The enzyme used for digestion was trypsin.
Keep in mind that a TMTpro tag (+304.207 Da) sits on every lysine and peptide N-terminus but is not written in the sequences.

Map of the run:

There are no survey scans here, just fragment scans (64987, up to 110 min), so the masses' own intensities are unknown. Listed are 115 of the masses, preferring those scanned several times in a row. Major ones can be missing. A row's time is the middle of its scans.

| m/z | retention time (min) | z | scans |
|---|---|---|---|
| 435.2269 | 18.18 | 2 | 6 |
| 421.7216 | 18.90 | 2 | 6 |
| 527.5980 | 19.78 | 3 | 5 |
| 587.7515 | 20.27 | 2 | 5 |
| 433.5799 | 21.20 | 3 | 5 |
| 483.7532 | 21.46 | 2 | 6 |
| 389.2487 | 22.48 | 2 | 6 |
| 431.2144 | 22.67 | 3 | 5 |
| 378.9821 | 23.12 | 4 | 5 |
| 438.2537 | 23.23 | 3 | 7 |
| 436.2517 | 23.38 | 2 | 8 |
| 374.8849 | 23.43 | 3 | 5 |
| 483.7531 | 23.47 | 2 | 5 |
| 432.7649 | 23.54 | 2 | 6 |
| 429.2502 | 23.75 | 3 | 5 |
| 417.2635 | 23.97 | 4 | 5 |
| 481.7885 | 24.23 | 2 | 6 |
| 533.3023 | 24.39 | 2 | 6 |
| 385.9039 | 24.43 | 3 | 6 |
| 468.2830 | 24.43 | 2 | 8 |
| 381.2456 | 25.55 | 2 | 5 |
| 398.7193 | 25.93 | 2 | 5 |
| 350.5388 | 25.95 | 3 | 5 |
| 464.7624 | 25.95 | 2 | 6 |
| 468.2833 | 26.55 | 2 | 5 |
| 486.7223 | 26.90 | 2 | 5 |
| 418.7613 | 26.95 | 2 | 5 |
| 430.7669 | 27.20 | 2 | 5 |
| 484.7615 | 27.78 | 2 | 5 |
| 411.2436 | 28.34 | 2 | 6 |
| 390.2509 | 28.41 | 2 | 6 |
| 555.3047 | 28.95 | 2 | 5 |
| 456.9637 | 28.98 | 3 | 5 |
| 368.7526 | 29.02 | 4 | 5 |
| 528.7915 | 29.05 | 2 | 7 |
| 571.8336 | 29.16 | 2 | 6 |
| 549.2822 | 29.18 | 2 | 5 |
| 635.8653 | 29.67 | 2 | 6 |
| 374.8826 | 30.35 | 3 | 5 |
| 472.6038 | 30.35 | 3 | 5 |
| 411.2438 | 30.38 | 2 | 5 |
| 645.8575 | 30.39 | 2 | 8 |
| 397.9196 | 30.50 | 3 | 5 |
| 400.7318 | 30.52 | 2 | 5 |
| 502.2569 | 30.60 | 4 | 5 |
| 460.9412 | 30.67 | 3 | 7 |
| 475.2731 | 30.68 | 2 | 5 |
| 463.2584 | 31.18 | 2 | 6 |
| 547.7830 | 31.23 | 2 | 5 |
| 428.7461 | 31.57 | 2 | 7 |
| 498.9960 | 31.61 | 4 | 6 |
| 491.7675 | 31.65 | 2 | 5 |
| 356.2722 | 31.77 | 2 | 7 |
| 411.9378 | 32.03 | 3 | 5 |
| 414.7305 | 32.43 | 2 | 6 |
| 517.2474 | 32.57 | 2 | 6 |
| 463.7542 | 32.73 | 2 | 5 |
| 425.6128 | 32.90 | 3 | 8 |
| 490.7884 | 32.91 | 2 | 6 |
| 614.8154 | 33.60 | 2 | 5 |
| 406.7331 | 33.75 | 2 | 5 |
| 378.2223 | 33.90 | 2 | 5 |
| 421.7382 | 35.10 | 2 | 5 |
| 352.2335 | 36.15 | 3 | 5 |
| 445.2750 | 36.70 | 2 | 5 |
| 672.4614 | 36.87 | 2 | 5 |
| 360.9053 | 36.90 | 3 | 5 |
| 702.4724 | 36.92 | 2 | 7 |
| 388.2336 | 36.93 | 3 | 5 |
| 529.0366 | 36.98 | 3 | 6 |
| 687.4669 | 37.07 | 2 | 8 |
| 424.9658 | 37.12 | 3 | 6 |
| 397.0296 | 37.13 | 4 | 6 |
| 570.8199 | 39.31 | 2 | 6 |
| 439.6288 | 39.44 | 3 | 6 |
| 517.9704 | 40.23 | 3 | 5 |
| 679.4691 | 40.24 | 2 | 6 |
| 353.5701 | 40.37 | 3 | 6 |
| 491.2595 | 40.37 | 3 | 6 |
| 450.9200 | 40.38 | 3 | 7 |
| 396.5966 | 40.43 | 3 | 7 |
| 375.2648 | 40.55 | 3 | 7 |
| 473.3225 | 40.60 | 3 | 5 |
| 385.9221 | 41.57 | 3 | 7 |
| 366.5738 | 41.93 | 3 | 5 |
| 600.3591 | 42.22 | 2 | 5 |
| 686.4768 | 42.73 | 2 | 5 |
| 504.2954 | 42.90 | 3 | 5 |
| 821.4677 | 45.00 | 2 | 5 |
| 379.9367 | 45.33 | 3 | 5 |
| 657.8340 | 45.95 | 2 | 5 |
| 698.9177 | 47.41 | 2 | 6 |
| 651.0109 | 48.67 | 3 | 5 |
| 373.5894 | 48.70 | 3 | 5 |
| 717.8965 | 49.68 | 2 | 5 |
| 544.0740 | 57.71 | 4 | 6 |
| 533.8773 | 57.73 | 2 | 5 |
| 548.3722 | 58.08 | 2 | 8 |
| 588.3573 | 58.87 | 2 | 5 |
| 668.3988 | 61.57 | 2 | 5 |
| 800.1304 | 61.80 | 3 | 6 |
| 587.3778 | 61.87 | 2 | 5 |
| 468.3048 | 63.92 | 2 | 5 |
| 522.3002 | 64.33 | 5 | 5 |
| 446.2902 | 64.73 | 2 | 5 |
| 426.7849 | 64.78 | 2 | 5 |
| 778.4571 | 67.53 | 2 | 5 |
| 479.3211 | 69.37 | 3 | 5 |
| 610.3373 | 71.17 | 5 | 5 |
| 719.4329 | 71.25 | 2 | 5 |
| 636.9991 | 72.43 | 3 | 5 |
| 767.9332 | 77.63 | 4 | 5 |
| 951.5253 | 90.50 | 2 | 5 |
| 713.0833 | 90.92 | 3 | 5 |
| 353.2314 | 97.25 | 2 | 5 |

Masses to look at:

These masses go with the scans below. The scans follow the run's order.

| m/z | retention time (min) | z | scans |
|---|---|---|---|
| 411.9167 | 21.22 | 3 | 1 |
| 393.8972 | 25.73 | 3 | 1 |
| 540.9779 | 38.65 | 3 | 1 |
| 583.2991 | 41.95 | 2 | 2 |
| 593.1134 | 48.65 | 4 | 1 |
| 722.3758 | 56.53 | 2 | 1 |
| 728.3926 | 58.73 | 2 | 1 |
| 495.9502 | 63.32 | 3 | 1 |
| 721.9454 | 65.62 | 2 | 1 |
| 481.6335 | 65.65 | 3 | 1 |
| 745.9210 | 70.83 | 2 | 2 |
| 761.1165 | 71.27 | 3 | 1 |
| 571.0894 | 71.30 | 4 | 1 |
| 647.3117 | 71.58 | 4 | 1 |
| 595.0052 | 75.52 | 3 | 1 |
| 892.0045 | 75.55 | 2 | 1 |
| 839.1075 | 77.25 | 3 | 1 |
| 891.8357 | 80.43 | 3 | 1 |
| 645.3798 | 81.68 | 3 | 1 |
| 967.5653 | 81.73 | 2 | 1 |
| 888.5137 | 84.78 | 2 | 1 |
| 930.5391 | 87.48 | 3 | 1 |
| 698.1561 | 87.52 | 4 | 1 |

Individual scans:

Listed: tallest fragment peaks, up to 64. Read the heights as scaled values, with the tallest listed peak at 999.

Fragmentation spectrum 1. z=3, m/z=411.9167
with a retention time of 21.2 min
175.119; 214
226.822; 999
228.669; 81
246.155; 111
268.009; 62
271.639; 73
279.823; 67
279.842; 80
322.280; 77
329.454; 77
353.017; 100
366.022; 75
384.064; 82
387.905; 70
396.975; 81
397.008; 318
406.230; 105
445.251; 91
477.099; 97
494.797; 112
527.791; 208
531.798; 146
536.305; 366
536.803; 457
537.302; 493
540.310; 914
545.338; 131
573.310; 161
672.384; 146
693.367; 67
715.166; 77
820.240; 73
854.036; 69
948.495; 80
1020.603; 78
Interpretation: TRVQQAAR (0.99)
Ion assignments: y_1+ at 175.12 | y_2+ at 246.16 | y_7-NH3++ at 406.23 | y_4+ at 445.25 | b_6++ at 494.80 | b_2-NH3+ at 545.34 | y_5+ at 573.31 | y_6+ at 672.38

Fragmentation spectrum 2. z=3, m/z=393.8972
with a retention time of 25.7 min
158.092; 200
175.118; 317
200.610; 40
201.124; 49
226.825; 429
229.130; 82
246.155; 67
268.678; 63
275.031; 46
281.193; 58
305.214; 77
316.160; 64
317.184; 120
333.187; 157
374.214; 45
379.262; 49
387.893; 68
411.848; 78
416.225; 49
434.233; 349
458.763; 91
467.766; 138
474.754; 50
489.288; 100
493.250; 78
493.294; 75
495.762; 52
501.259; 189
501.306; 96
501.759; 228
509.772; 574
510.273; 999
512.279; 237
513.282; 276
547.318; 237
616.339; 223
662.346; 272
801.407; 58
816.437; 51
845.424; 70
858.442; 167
Interpretation: GRDITSAR (0.99)
Ion assignments: y_1-NH3+ at 158.09 | y_1+ at 175.12 | y_2-NH3+ at 229.13 | y_2+ at 246.16 | cleaved tag at 305.21 | y_3-NH3+ at 316.16 | b_3++ at 317.18 | y_3+ at 333.19 | precursor-H2O+++ at 387.89 | y_4-H2O+ at 416.23 | y_4+ at 434.23 | b_6-H2O++ at 458.76 | b_6++ at 467.77 | b_2-NH3+ at 501.31 | y_5+ at 547.32 | b_3-NH3+ at 616.34 | y_6+ at 662.35

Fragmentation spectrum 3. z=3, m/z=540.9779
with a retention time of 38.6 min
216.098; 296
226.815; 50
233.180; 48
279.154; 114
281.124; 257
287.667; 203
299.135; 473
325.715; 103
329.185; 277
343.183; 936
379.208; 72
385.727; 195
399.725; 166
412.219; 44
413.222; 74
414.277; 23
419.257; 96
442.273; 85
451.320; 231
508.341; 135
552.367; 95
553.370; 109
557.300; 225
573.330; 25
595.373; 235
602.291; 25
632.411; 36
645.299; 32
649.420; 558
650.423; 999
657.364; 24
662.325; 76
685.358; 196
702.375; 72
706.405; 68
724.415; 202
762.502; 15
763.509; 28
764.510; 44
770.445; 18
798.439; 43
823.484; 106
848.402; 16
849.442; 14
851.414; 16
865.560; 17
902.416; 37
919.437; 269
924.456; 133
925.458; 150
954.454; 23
Interpretation: HDQIVESGK (0.99)
Ion assignments: b_2++ at 279.15 | b_3++ at 343.18 | b_4++ at 399.73 | a_1+ at 414.28 | b_1+ at 442.27 | y_1+ at 451.32 | y_2+ at 508.34 | b_2+ at 557.30 | y_3+ at 595.37 | a_3+ at 657.36 | b_3+ at 685.36 | y_4-H2O+ at 706.41 | y_4+ at 724.42 | a_4+ at 770.45 | b_4+ at 798.44 | y_5+ at 823.48

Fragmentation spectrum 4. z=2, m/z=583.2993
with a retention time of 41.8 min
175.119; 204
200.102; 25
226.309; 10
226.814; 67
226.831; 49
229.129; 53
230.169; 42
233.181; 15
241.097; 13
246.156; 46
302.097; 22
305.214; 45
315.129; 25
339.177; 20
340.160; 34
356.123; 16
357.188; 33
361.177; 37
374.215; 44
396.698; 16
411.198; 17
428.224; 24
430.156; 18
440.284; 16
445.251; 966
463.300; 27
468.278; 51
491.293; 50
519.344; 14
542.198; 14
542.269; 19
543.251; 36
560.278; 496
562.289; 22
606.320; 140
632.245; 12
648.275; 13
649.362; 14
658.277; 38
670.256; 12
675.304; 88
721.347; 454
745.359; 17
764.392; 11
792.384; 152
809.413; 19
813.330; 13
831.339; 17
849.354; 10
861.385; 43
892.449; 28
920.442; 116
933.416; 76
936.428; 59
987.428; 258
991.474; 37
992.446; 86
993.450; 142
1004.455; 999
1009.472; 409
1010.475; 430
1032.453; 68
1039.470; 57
Interpretation: WDDAQAR (0.99)
Ion assignments: y_1+ at 175.12 | internal AQ at 200.10 | y_2-NH3+ at 229.13 | y_2+ at 246.16 | internal DDA at 302.10 | cleaved tag at 305.21 | internal DAQ at 315.13 | y_3-NH3+ at 357.19 | y_3+ at 374.22 | y_4-NH3+ at 428.22 | internal DDAQ at 430.16 | y_4+ at 445.25 | a_1+ at 463.30 | b_1+ at 491.29 | y_5-H2O+ at 542.27 | y_5-NH3+ at 543.25 | y_5+ at 560.28 | b_2+ at 606.32 | y_6-NH3+ at 658.28 | y_6+ at 675.30 | b_3+ at 721.35 | a_4+ at 764.39 | b_4+ at 792.38 | a_5+ at 892.45 | b_5+ at 920.44 | b_6+ at 991.47

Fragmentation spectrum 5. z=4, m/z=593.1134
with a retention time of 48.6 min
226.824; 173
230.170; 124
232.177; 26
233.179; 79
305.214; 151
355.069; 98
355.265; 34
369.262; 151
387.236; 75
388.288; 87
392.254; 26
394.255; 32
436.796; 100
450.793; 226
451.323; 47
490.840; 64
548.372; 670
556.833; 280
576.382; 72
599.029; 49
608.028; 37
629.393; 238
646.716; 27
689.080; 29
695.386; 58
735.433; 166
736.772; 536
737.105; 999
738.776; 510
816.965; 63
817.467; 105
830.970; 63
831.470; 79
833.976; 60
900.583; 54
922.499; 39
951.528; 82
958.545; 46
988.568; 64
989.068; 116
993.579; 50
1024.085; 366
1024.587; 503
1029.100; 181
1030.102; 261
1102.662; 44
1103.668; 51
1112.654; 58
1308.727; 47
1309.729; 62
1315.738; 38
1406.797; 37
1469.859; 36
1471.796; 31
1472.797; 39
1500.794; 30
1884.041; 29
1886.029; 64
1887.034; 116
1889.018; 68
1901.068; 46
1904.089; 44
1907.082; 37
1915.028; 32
Interpretation: KYPDYNKPK (0.99)
Ion assignments: cleaved tag at 305.21 | b_1++ at 369.26 | b_2++ at 450.79 | y_1+ at 451.32 | y_3++ at 490.84 | y_2+ at 548.37 | b_4++ at 556.83 | b_7+++ at 608.03 | y_5++ at 629.39 | b_6++ at 695.39 | y_7++ at 735.43 | y_8++ at 816.97 | y_8++ M+1 at 817.47 | b_2+ at 900.58 | internal PDYNK at 922.50 | b_4+ at 1112.65 | y_7+ at 1469.86

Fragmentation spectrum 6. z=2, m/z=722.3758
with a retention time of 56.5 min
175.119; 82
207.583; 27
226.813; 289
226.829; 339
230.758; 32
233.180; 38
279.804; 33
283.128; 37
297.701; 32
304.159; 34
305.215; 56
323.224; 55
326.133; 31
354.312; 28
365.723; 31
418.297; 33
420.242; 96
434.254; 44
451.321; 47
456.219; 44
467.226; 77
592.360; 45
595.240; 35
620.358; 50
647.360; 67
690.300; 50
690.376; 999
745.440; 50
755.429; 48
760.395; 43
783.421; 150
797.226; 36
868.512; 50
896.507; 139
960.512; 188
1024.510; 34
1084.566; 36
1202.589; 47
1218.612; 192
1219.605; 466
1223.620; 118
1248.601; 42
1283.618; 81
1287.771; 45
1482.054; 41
Interpretation: DSIYIPM(+15.99)ER (0.90)
Ion assignments: y_1+ at 175.12 | y_2+ at 304.16 | cleaved tag at 305.22 | b_1+ at 420.24 | a_3+ at 592.36 | b_3+ at 620.36 | precursor-CH4SO++ at 690.38 | a_4+ at 755.43 | y_6-CH4SO+ at 760.40 | b_4+ at 783.42 | a_5+ at 868.51 | b_5+ at 896.51 | y_8-CH4SO+ at 960.51 | y_8+ at 1024.51

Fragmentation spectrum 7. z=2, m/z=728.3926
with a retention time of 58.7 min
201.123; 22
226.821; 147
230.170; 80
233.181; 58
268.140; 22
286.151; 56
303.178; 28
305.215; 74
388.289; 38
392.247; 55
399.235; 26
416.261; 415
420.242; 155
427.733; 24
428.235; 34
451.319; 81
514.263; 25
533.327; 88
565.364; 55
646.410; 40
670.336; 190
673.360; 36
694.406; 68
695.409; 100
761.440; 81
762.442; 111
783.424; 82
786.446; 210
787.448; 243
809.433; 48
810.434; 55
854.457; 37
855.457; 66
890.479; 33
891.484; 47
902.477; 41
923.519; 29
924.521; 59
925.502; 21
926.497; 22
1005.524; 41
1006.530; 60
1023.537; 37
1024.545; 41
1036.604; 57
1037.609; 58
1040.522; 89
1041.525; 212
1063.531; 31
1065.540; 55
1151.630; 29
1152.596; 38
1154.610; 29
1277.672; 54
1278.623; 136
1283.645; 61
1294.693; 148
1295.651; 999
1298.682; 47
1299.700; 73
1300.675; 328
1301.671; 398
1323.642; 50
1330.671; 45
Interpretation: SYDIAADIQR (0.99)
Ion assignments: y_2-NH3+ at 286.15 | y_2+ at 303.18 | cleaved tag at 305.22 | b_1+ at 392.25 | y_3-NH3+ at 399.24 | y_3+ at 416.26 | y_4-NH3+ at 514.26 | b_3+ at 670.34 | y_6+ at 673.36 | b_4+ at 783.42 | y_7+ at 786.45 | b_5+ at 854.46 | b_6+ at 925.50 | b_6+ M+1 at 926.50 | b_7+ at 1040.52
Probably mixed in: DLLDENK, 2+, precursor 727.92. Ions: y_1+ at 451.32 | b_2+ at 533.33 | y_2+ at 565.36 | b_3+ at 646.41 | y_3+ at 694.41 | b_4+ at 761.44 | y_4+ at 809.43 | b_5+ at 890.48

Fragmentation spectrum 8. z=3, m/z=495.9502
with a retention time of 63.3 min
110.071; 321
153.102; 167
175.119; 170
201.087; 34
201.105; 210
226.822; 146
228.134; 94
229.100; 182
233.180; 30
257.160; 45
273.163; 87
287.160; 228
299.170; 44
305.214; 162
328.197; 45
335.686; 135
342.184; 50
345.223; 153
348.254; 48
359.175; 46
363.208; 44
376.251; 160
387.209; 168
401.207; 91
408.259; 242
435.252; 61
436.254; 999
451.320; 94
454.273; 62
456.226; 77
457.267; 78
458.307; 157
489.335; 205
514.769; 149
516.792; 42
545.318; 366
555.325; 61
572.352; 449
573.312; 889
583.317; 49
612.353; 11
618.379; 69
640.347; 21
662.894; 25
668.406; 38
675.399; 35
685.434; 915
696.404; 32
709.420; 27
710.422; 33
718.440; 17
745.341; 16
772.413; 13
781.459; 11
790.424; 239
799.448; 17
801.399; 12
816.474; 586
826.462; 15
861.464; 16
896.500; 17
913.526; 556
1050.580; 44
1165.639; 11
Interpretation: MHPMLNIAVR (0.99)
Ion assignments: imm(H) at 110.07 | y_1+ at 175.12 | internal PM-CO at 201.11 | internal LN at 228.13 | internal PM at 229.10 | y_2-NH3+ at 257.16 | b_2++ at 287.16 | internal NIA at 299.17 | cleaved tag at 305.21 | y_3-NH3+ at 328.20 | b_3++ at 335.69 | internal PML at 342.18 | y_3+ at 345.22 | internal MLN at 359.18 | b_4++ at 401.21 | a_1+ at 408.26 | b_1+ at 436.25 | internal PMLN at 456.23 | y_8++ at 457.27 | y_4+ at 458.31 | b_6++ at 514.77 | a_2+ at 545.32 | y_5-NH3+ at 555.33 | y_5+ at 572.35 | b_2+ at 573.31 | internal PMLNIA at 640.35 | y_6-NH3+ at 668.41 | y_6+ at 685.43 | y_7-NH3+ at 799.45 | b_4+ at 801.40 | y_7+ at 816.47 | y_8-NH3+ at 896.50 | y_8+ at 913.53 | y_9+ at 1050.58

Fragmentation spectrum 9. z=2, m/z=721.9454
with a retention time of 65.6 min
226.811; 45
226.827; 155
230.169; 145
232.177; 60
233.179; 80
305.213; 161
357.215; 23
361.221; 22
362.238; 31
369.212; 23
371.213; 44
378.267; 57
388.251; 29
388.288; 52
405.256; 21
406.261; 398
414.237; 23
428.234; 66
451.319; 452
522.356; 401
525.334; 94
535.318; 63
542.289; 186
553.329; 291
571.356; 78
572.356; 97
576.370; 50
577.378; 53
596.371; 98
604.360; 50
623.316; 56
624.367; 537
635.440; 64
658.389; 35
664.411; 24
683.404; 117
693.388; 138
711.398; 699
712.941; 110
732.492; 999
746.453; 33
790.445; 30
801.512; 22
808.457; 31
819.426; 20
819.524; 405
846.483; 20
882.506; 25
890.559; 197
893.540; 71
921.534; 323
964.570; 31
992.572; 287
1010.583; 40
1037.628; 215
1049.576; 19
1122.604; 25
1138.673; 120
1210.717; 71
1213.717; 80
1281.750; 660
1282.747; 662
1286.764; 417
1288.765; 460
Interpretation: TFASPLAK (0.99)
Ion assignments: cleaved tag at 305.21 | internal ASPL at 369.21 | a_1+ at 378.27 | b_1+ at 406.26 | y_1+ at 451.32 | y_2+ at 522.36 | a_2+ at 525.33 | b_2-H2O+ at 535.32 | b_2+ at 553.33 | a_3+ at 596.37 | b_3+ at 624.37 | y_3+ at 635.44 | a_4+ at 683.40 | b_4-H2O+ at 693.39 | b_4+ at 711.40 | precursor-H2O++ at 712.94 | y_4+ at 732.49 | b_5-H2O+ at 790.45 | y_5-H2O+ at 801.51 | b_5+ at 808.46 | y_5+ at 819.52 | y_6+ at 890.56 | a_6+ at 893.54 | b_6+ at 921.53 | a_7+ at 964.57 | b_7+ at 992.57 | y_7+ at 1037.63

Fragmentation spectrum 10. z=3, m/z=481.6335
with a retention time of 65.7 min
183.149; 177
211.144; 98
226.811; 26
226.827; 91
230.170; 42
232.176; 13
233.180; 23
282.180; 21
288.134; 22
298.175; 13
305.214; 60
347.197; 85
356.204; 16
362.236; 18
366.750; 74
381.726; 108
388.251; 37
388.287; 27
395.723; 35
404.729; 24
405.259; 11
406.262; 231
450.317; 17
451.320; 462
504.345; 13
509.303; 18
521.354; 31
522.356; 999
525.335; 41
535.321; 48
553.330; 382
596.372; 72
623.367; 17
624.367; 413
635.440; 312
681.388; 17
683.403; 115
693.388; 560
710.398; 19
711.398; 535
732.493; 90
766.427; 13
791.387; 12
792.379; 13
Same neutral mass as scan 9, at another charge and at about the same time. The peaks in common include that scan's b_1+, b_2+, b_3+, b_4+, y_1+, y_2+, y_3+ and y_4+.
Interpretation: TFASPLAK (0.99)
Ion assignments: internal PL-CO at 183.15 | internal PL at 211.14 | internal PLA at 282.18 | internal SPL at 298.18 | cleaved tag at 305.21 | y_4++ at 366.75 | b_1+ at 406.26 | y_1+ at 451.32 | y_2-H2O+ at 504.35 | y_2+ at 522.36 | a_2+ at 525.34 | b_2-H2O+ at 535.32 | b_2+ at 553.33 | a_3+ at 596.37 | b_3+ at 624.37 | y_3+ at 635.44 | a_4+ at 683.40 | b_4-H2O+ at 693.39 | b_4+ at 711.40 | y_4+ at 732.49

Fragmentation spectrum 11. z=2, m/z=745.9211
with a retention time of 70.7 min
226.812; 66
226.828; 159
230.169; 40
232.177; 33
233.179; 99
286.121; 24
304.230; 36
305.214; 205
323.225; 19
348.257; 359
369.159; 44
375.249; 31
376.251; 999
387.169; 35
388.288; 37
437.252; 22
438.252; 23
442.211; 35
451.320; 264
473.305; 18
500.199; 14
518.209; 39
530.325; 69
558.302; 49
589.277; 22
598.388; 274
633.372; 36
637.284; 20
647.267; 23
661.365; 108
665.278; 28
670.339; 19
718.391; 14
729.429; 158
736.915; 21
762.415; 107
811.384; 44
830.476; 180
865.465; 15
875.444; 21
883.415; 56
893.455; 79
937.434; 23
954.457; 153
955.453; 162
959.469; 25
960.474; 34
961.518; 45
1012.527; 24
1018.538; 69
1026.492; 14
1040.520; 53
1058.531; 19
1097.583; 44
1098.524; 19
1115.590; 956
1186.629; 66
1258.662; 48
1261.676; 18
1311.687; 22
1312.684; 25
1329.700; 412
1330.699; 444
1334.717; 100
Interpretation: APGMTMFK (0.99)
Ion assignments: internal PGM at 286.12 | cleaved tag at 305.21 | a_1+ at 348.26 | b_1+ at 376.25 | internal PGMT at 387.17 | y_1+ at 451.32 | b_2+ at 473.31 | internal PGMTM at 518.21 | b_3+ at 530.33 | y_7++ at 558.30 | y_2+ at 598.39 | a_4+ at 633.37 | b_4+ at 661.37 | internal PGMTMF at 665.28 | y_3+ at 729.43 | precursor-H2O++ at 736.92 | b_5+ at 762.42 | y_4+ at 830.48 | a_6+ at 865.47 | b_6-H2O+ at 875.44 | b_6+ at 893.46 | y_5+ at 961.52 | a_7+ at 1012.53 | y_6+ at 1018.54 | b_7+ at 1040.52 | y_7-H2O+ at 1097.58 | y_7+ at 1115.59

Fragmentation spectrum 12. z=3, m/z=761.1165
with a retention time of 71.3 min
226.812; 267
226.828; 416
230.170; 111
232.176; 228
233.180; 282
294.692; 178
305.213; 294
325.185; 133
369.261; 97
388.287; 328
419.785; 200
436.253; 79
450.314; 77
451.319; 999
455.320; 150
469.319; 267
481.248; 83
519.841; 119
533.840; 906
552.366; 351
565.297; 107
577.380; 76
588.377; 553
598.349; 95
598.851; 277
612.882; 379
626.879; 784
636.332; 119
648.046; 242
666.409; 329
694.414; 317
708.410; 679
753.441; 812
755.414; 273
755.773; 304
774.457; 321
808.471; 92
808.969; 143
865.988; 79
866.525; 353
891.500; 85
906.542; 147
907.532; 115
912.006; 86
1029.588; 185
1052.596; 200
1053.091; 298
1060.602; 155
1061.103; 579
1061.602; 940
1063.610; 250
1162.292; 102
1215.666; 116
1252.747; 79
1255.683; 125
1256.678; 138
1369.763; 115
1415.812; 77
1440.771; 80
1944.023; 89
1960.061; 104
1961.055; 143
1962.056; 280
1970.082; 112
Interpretation: KTVEWYLSNTK (0.99)
Ion assignments: cleaved tag at 305.21 | b_1++ at 369.26 | b_2++ at 419.79 | y_1+ at 451.32 | b_3++ at 469.32 | b_4++ at 533.84 | y_2+ at 552.37 | b_5++ at 626.88 | y_3+ at 666.41 | b_6++ at 708.41 | y_4+ at 753.44 | b_8++ at 808.47 | b_8++ M+1 at 808.97 | y_5+ at 866.53 | y_6+ at 1029.59 | y_7+ at 1215.67 | b_5+ at 1252.75 | b_6+ at 1415.81

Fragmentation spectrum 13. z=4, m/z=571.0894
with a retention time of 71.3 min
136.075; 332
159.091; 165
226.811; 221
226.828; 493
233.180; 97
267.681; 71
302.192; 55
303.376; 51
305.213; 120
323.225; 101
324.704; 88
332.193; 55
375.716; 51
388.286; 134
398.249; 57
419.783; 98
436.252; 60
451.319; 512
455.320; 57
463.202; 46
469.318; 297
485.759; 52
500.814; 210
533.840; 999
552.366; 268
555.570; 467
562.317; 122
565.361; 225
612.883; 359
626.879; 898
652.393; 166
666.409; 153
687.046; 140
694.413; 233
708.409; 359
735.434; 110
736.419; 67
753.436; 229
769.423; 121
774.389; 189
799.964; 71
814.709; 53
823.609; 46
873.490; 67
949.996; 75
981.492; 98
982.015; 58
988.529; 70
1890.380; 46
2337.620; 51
The same neutral mass as scan 12, in a different charge state and at about the same time. Shared peaks include that scan's b_3++, b_4++, b_5++, b_6++, y_1+, y_2+, y_3+ and y_4+.
Interpretation: KTVEWYLSNTK (0.99)
Ion assignments: imm(Y) at 136.08 | imm(W) at 159.09 | y_2-H2O++ at 267.68 | cleaved tag at 305.21 | y_3-H2O++ at 324.70 | b_2++ at 419.78 | y_1+ at 451.32 | b_3++ at 469.32 | b_4++ at 533.84 | y_2+ at 552.37 | b_5++ at 626.88 | y_3+ at 666.41 | b_6++ at 708.41 | y_4-H2O+ at 735.43 | y_4-NH3+ at 736.42 | y_4+ at 753.44

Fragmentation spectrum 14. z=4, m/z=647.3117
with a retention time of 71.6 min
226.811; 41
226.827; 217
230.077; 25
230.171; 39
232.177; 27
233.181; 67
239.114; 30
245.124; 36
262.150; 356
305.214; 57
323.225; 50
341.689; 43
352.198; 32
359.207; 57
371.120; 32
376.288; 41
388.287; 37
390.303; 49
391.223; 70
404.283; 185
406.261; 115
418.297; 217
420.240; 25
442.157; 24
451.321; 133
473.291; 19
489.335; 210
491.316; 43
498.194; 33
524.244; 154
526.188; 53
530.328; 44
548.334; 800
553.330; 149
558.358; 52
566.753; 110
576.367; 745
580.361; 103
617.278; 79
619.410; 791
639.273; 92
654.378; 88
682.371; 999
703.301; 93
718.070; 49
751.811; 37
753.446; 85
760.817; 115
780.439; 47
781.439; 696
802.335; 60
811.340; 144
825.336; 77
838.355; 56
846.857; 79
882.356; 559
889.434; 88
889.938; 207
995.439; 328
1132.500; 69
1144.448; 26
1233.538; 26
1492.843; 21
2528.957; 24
Interpretation: TFEVLATN(+0.98)GDTHLGGEDFDSR (0.99)
Ion assignments: internal TH at 239.11 | y_2-NH3+ at 245.12 | y_2+ at 262.15 | cleaved tag at 305.21 | internal THL at 352.20 | b_1+ at 406.26 | y_4+ at 524.24 | b_2+ at 553.33 | y_10++ at 566.75 | y_11++ at 617.28 | y_5+ at 639.27 | a_3+ at 654.38 | b_3+ at 682.37 | y_13++ at 703.30 | y_14-H2O++ at 751.81 | a_4+ at 753.45 | y_14++ at 760.82 | b_4+ at 781.44 | y_15-H2O++ at 802.34 | y_15++ at 811.34 | y_7+ at 825.34 | y_16++ at 846.86 | y_8+ at 882.36 | y_9+ at 995.44 | y_10+ at 1132.50 | y_11+ at 1233.54

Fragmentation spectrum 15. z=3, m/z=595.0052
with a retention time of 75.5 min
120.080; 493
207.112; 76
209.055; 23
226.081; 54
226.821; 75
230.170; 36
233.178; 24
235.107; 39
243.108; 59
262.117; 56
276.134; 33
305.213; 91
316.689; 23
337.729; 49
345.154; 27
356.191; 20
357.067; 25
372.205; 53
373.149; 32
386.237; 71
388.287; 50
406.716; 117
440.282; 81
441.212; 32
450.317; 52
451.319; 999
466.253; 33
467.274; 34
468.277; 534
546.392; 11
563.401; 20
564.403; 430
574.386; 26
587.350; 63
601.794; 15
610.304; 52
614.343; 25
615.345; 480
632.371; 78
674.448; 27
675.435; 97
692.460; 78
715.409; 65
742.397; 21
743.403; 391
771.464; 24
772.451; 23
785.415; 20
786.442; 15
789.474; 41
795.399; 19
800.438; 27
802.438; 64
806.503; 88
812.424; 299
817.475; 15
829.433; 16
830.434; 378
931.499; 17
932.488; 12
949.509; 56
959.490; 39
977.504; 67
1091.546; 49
Interpretation: YFQSFNQLK (0.99)
Ion assignments: imm(F) at 120.08 | internal SF-CO at 207.11 | internal SF at 235.11 | internal NQ at 243.11 | internal FN at 262.12 | internal FQ at 276.13 | cleaved tag at 305.21 | internal NQL at 356.19 | a_1+ at 440.28 | y_1+ at 451.32 | b_1+ at 468.28 | y_2-H2O+ at 546.39 | y_2+ at 564.40 | a_2+ at 587.35 | b_2+ at 615.35 | y_3-H2O+ at 674.45 | y_3-NH3+ at 675.44 | y_3+ at 692.46 | a_3+ at 715.41 | b_3+ at 743.40 | y_4-NH3+ at 789.47 | a_4+ at 802.44 | y_4+ at 806.50 | b_4-H2O+ at 812.42 | b_4+ at 830.43 | a_5+ at 949.51 | b_5-H2O+ at 959.49 | b_5+ at 977.50 | b_6+ at 1091.55

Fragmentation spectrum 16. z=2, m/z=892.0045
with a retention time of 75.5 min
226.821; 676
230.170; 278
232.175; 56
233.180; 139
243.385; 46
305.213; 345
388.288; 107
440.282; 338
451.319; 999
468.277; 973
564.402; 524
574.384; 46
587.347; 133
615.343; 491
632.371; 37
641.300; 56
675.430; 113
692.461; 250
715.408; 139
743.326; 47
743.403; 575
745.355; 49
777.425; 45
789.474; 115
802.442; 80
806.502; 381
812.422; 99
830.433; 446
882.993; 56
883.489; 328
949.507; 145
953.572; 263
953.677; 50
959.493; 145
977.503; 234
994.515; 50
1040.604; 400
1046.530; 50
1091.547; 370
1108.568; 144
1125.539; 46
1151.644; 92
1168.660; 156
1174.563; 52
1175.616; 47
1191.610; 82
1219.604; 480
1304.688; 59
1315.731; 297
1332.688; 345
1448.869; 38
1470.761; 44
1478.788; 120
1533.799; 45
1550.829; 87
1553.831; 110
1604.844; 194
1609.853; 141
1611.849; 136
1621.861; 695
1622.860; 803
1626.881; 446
The same neutral mass as scan 15, in a different charge state and at about the same time. The peaks in common include scan 15's b_3+, b_4+, b_5+, b_6+, y_1+, y_2+, y_3+ and y_4+.
Interpretation: YFQSFNQLK (0.99)
Ion assignments: cleaved tag at 305.21 | a_1+ at 440.28 | y_1+ at 451.32 | b_1+ at 468.28 | y_2+ at 564.40 | a_2+ at 587.35 | b_2+ at 615.34 | y_3-NH3+ at 675.43 | y_3+ at 692.46 | a_3+ at 715.41 | b_3+ at 743.40 | y_4-NH3+ at 789.47 | a_4+ at 802.44 | y_4+ at 806.50 | b_4-H2O+ at 812.42 | b_4+ at 830.43 | precursor-H2O++ at 882.99 | precursor-NH3++ at 883.49 | a_5+ at 949.51 | y_5+ at 953.57 | b_5-H2O+ at 959.49 | b_5+ at 977.50 | y_6+ at 1040.60 | b_6+ at 1091.55 | y_7-NH3+ at 1151.64 | y_7+ at 1168.66 | a_7+ at 1191.61 | b_7+ at 1219.60 | a_8+ at 1304.69 | y_8+ at 1315.73 | b_8+ at 1332.69

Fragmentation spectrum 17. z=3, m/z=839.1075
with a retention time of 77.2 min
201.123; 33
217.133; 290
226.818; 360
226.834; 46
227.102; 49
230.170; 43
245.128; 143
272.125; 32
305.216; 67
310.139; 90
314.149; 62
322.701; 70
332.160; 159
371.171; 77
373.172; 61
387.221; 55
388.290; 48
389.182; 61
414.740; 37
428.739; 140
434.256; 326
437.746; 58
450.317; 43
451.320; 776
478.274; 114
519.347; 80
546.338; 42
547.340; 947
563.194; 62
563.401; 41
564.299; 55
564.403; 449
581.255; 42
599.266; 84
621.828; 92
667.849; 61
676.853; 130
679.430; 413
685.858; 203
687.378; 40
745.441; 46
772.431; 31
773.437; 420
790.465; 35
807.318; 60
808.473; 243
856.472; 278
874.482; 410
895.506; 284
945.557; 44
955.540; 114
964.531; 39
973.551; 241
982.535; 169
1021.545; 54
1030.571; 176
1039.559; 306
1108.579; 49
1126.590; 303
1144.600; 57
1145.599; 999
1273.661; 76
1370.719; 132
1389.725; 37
Interpretation: ELPETVGDPFSGSSEDLK (0.99)
Ion assignments: internal TV at 201.12 | internal PF-CO at 217.13 | internal PE at 227.10 | internal PF at 245.13 | internal VGD at 272.13 | cleaved tag at 305.22 | internal PFS-H2O at 314.15 | internal PFS at 332.16 | internal TVGD at 373.17 | internal PFSG at 389.18 | b_1+ at 434.26 | y_1+ at 451.32 | a_2+ at 519.35 | b_2+ at 547.34 | y_2+ at 564.40 | internal PETVGD at 599.27 | y_10-H2O++ at 676.85 | y_3+ at 679.43 | y_10++ at 685.86 | a_4+ at 745.44 | b_4+ at 773.44 | y_4-H2O+ at 790.47 | y_4+ at 808.47 | b_5-H2O+ at 856.47 | b_5+ at 874.48 | y_5+ at 895.51 | a_6+ at 945.56 | b_6-H2O+ at 955.54 | y_6-H2O+ at 964.53 | b_6+ at 973.55 | y_6+ at 982.54 | y_7-H2O+ at 1021.55 | b_7+ at 1030.57 | y_7+ at 1039.56 | y_8-H2O+ at 1108.58 | y_8+ at 1126.59 | b_8+ at 1145.60 | y_9+ at 1273.66 | y_10+ at 1370.72 | b_10+ at 1389.73

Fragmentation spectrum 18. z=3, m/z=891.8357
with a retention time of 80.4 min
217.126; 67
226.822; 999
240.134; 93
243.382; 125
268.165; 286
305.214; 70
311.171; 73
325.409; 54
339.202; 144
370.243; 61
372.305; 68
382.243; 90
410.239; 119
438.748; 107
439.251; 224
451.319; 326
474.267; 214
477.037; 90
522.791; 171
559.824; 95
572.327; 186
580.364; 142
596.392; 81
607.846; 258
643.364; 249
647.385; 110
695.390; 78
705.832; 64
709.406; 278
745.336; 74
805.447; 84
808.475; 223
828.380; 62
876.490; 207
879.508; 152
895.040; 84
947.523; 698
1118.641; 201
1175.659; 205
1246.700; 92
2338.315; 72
Interpretation: WGVSAAAPVAAAAAGPAAAVEEK (0.99)
Ion assignments: internal AAP at 240.13 | internal APV at 268.17 | cleaved tag at 305.21 | internal AAAP at 311.17 | internal AAPV at 339.20 | internal PVAAA at 410.24 | y_1+ at 451.32 | y_8++ at 559.82 | y_2+ at 580.36 | b_3+ at 647.39 | y_3+ at 709.41 | b_5+ at 805.45 | y_4+ at 808.48 | b_6+ at 876.49 | y_5+ at 879.51 | b_7+ at 947.52 | y_8+ at 1118.64 | y_9+ at 1175.66 | y_10+ at 1246.70

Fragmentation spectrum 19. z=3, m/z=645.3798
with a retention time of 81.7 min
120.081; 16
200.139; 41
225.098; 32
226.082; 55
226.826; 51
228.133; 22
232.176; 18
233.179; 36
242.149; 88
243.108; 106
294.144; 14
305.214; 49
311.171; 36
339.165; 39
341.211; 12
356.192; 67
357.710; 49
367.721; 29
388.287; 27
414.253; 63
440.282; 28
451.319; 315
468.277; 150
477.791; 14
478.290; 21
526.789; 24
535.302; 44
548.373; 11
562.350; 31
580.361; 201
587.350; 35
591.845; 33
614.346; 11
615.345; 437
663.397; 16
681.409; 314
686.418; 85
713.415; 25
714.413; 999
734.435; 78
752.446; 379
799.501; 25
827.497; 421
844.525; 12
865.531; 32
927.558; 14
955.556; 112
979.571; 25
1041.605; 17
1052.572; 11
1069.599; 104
Interpretation: YFVIQNIATEK (0.99)
Ion assignments: imm(F) at 120.08 | internal NI-CO at 200.14 | internal NI at 228.13 | internal IQ at 242.15 | internal QN at 243.11 | cleaved tag at 305.21 | y_3++ at 341.21 | internal IQN at 356.19 | y_4-H2O++ at 367.72 | a_1+ at 440.28 | y_1+ at 451.32 | b_1+ at 468.28 | y_2-H2O+ at 562.35 | y_2+ at 580.36 | a_2+ at 587.35 | b_2+ at 615.35 | y_3-H2O+ at 663.40 | y_3+ at 681.41 | a_3+ at 686.42 | b_3+ at 714.41 | y_4-H2O+ at 734.44 | y_4+ at 752.45 | a_4+ at 799.50 | b_4+ at 827.50 | y_5+ at 865.53 | a_5+ at 927.56 | b_5+ at 955.56 | y_6+ at 979.57 | a_6+ at 1041.61 | b_6-NH3+ at 1052.57 | b_6+ at 1069.60

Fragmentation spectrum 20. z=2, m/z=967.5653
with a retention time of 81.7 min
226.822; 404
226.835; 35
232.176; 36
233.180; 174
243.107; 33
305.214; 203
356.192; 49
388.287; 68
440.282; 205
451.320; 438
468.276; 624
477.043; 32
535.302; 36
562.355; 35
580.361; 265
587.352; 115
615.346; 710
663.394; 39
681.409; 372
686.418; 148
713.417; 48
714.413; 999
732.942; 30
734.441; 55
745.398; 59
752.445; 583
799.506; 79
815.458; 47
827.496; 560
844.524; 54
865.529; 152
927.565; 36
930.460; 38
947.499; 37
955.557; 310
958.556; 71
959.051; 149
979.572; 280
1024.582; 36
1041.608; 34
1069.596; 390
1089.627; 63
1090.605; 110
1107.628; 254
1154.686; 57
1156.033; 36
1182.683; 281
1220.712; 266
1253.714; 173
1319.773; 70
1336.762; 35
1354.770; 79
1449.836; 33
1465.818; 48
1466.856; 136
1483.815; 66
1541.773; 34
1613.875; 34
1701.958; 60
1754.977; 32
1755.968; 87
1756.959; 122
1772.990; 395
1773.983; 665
The same neutral mass as scan 19, at another charge and at about the same time. The peaks in common include scan 19's b_5+, b_6+, y_1+, y_2+, y_3+, y_4+, y_5+ and y_6+.
Interpretation: YFVIQNIATEK (0.99)
Ion assignments: internal QN at 243.11 | cleaved tag at 305.21 | internal IQN at 356.19 | a_1+ at 440.28 | y_1+ at 451.32 | b_1+ at 468.28 | y_2-H2O+ at 562.36 | y_2+ at 580.36 | a_2+ at 587.35 | b_2+ at 615.35 | y_3-H2O+ at 663.39 | y_3+ at 681.41 | a_3+ at 686.42 | b_3+ at 714.41 | y_4-H2O+ at 734.44 | y_4+ at 752.45 | a_4+ at 799.51 | b_4+ at 827.50 | y_5+ at 865.53 | a_5+ at 927.57 | b_5+ at 955.56 | precursor-H2O++ at 958.56 | precursor-NH3++ at 959.05 | y_6+ at 979.57 | a_6+ at 1041.61 | b_6+ at 1069.60 | y_7-H2O+ at 1089.63 | y_7-NH3+ at 1090.61 | y_7+ at 1107.63 | a_7+ at 1154.69 | b_7+ at 1182.68 | y_8+ at 1220.71 | b_8+ at 1253.71 | y_9+ at 1319.77 | b_9-H2O+ at 1336.76 | b_9+ at 1354.77 | y_10-NH3+ at 1449.84 | y_10+ at 1466.86 | b_10+ at 1483.82

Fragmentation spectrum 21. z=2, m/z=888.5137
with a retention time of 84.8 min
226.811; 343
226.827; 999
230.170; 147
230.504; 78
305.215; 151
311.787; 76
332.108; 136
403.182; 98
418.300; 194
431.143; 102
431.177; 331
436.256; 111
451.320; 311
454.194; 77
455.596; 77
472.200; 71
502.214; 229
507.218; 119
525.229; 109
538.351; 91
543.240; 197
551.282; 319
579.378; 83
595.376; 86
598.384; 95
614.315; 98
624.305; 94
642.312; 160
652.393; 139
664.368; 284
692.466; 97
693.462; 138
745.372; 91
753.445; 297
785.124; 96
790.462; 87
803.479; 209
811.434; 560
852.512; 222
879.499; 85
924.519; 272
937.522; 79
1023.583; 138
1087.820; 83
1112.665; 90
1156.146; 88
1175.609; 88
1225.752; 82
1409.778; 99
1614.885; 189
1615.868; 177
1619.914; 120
Interpretation: MDLFIVTGGSK (0.99)
Ion assignments: cleaved tag at 305.22 | b_1+ at 436.26 | y_1+ at 451.32 | y_2+ at 538.35 | b_2+ at 551.28 | y_3+ at 595.38 | y_4+ at 652.39 | b_3+ at 664.37 | y_5+ at 753.45 | b_4+ at 811.43 | y_6+ at 852.51 | b_5+ at 924.52 | b_6+ at 1023.58 | y_8+ at 1112.67 | y_9+ at 1225.75

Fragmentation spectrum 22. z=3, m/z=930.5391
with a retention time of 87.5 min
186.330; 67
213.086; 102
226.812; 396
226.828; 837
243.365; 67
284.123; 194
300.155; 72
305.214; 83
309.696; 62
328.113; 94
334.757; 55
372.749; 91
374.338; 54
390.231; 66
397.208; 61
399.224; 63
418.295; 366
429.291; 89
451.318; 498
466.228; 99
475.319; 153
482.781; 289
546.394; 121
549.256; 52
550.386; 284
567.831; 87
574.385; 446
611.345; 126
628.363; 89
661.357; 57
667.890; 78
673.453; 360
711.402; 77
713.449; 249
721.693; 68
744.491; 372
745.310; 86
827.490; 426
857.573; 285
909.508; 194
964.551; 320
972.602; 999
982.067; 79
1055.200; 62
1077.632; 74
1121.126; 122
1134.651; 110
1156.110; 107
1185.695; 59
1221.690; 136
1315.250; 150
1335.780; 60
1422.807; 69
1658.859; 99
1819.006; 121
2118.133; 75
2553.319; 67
Interpretation: LGVVALDPDALSISGLHNYVK (0.99)
Ion assignments: internal DP at 213.09 | internal PDA at 284.12 | internal ALD at 300.16 | cleaved tag at 305.21 | internal DPD at 328.11 | internal ALDP at 397.21 | internal VALD at 399.22 | b_1+ at 418.30 | y_1+ at 451.32 | b_2+ at 475.32 | y_5++ at 482.78 | a_3+ at 546.39 | y_2+ at 550.39 | y_7++ at 567.83 | b_3+ at 574.39 | y_8++ at 611.35 | y_9++ at 667.89 | b_4+ at 673.45 | y_10++ at 711.40 | y_3+ at 713.45 | b_5+ at 744.49 | y_4+ at 827.49 | b_6+ at 857.57 | y_14++ at 909.51 | y_5+ at 964.55 | b_7+ at 972.60 | b_17++ at 982.07 | y_6+ at 1077.63 | y_7+ at 1134.65 | y_8+ at 1221.69

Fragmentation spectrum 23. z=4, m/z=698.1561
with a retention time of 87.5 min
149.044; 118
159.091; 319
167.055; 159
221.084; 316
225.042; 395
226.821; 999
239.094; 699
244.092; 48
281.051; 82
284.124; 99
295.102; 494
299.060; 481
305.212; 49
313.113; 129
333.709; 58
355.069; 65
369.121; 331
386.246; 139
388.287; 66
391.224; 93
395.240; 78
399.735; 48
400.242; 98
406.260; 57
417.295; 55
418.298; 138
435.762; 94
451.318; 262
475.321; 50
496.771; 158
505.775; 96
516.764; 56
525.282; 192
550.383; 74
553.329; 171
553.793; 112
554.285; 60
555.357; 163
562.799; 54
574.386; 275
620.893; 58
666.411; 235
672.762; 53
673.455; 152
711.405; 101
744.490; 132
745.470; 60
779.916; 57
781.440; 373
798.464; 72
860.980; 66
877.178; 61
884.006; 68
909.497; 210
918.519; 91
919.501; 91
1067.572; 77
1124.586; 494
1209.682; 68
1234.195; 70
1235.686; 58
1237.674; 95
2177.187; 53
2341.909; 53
The same neutral mass as scan 22, in a different charge state and at about the same time. Recurring here: that scan's b_2+, b_3+, b_4+, b_5+, y_1+, y_2+, y_10++ and y_14++.
Interpretation: LGVVALDPDALSISGLHNYVK (0.90)
Ion assignments: cleaved tag at 305.21 | b_1+ at 418.30 | y_1+ at 451.32 | b_2+ at 475.32 | y_2+ at 550.38 | b_3+ at 574.39 | b_4+ at 673.46 | y_10++ at 711.41 | b_5+ at 744.49 | y_13++ at 860.98 | y_14++ at 909.50

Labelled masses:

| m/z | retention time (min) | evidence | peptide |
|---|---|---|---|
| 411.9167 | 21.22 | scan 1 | TRVQQAAR |
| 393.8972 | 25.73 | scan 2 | GRDITSAR |
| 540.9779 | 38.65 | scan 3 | HDQIVESGK |
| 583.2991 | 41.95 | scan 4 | WDDAQAR |
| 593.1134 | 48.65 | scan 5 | KYPDYNKPK |
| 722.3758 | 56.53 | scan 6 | DSIYIPM(+15.99)ER |
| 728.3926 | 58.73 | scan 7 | SYDIAADIQR |
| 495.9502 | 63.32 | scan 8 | MHPMLNIAVR |
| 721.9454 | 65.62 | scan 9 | TFASPLAK |
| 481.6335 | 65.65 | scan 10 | TFASPLAK |
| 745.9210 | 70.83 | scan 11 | APGMTMFK |
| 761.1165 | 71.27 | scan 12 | KTVEWYLSNTK |
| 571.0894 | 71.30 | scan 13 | KTVEWYLSNTK |
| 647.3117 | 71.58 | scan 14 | TFEVLATN(+0.98)GDTHLGGEDFDSR |
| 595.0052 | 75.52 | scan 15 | YFQSFNQLK |
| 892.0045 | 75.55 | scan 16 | YFQSFNQLK |
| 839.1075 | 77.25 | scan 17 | ELPETVGDPFSGSSEDLK |
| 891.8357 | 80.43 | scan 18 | WGVSAAAPVAAAAAGPAAAVEEK |
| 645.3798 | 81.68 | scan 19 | YFVIQNIATEK |
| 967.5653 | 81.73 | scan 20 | YFVIQNIATEK |
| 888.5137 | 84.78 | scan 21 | MDLFIVTGGSK |
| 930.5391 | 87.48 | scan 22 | LGVVALDPDALSISGLHNYVK |
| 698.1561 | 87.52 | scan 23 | LGVVALDPDALSISGLHNYVK |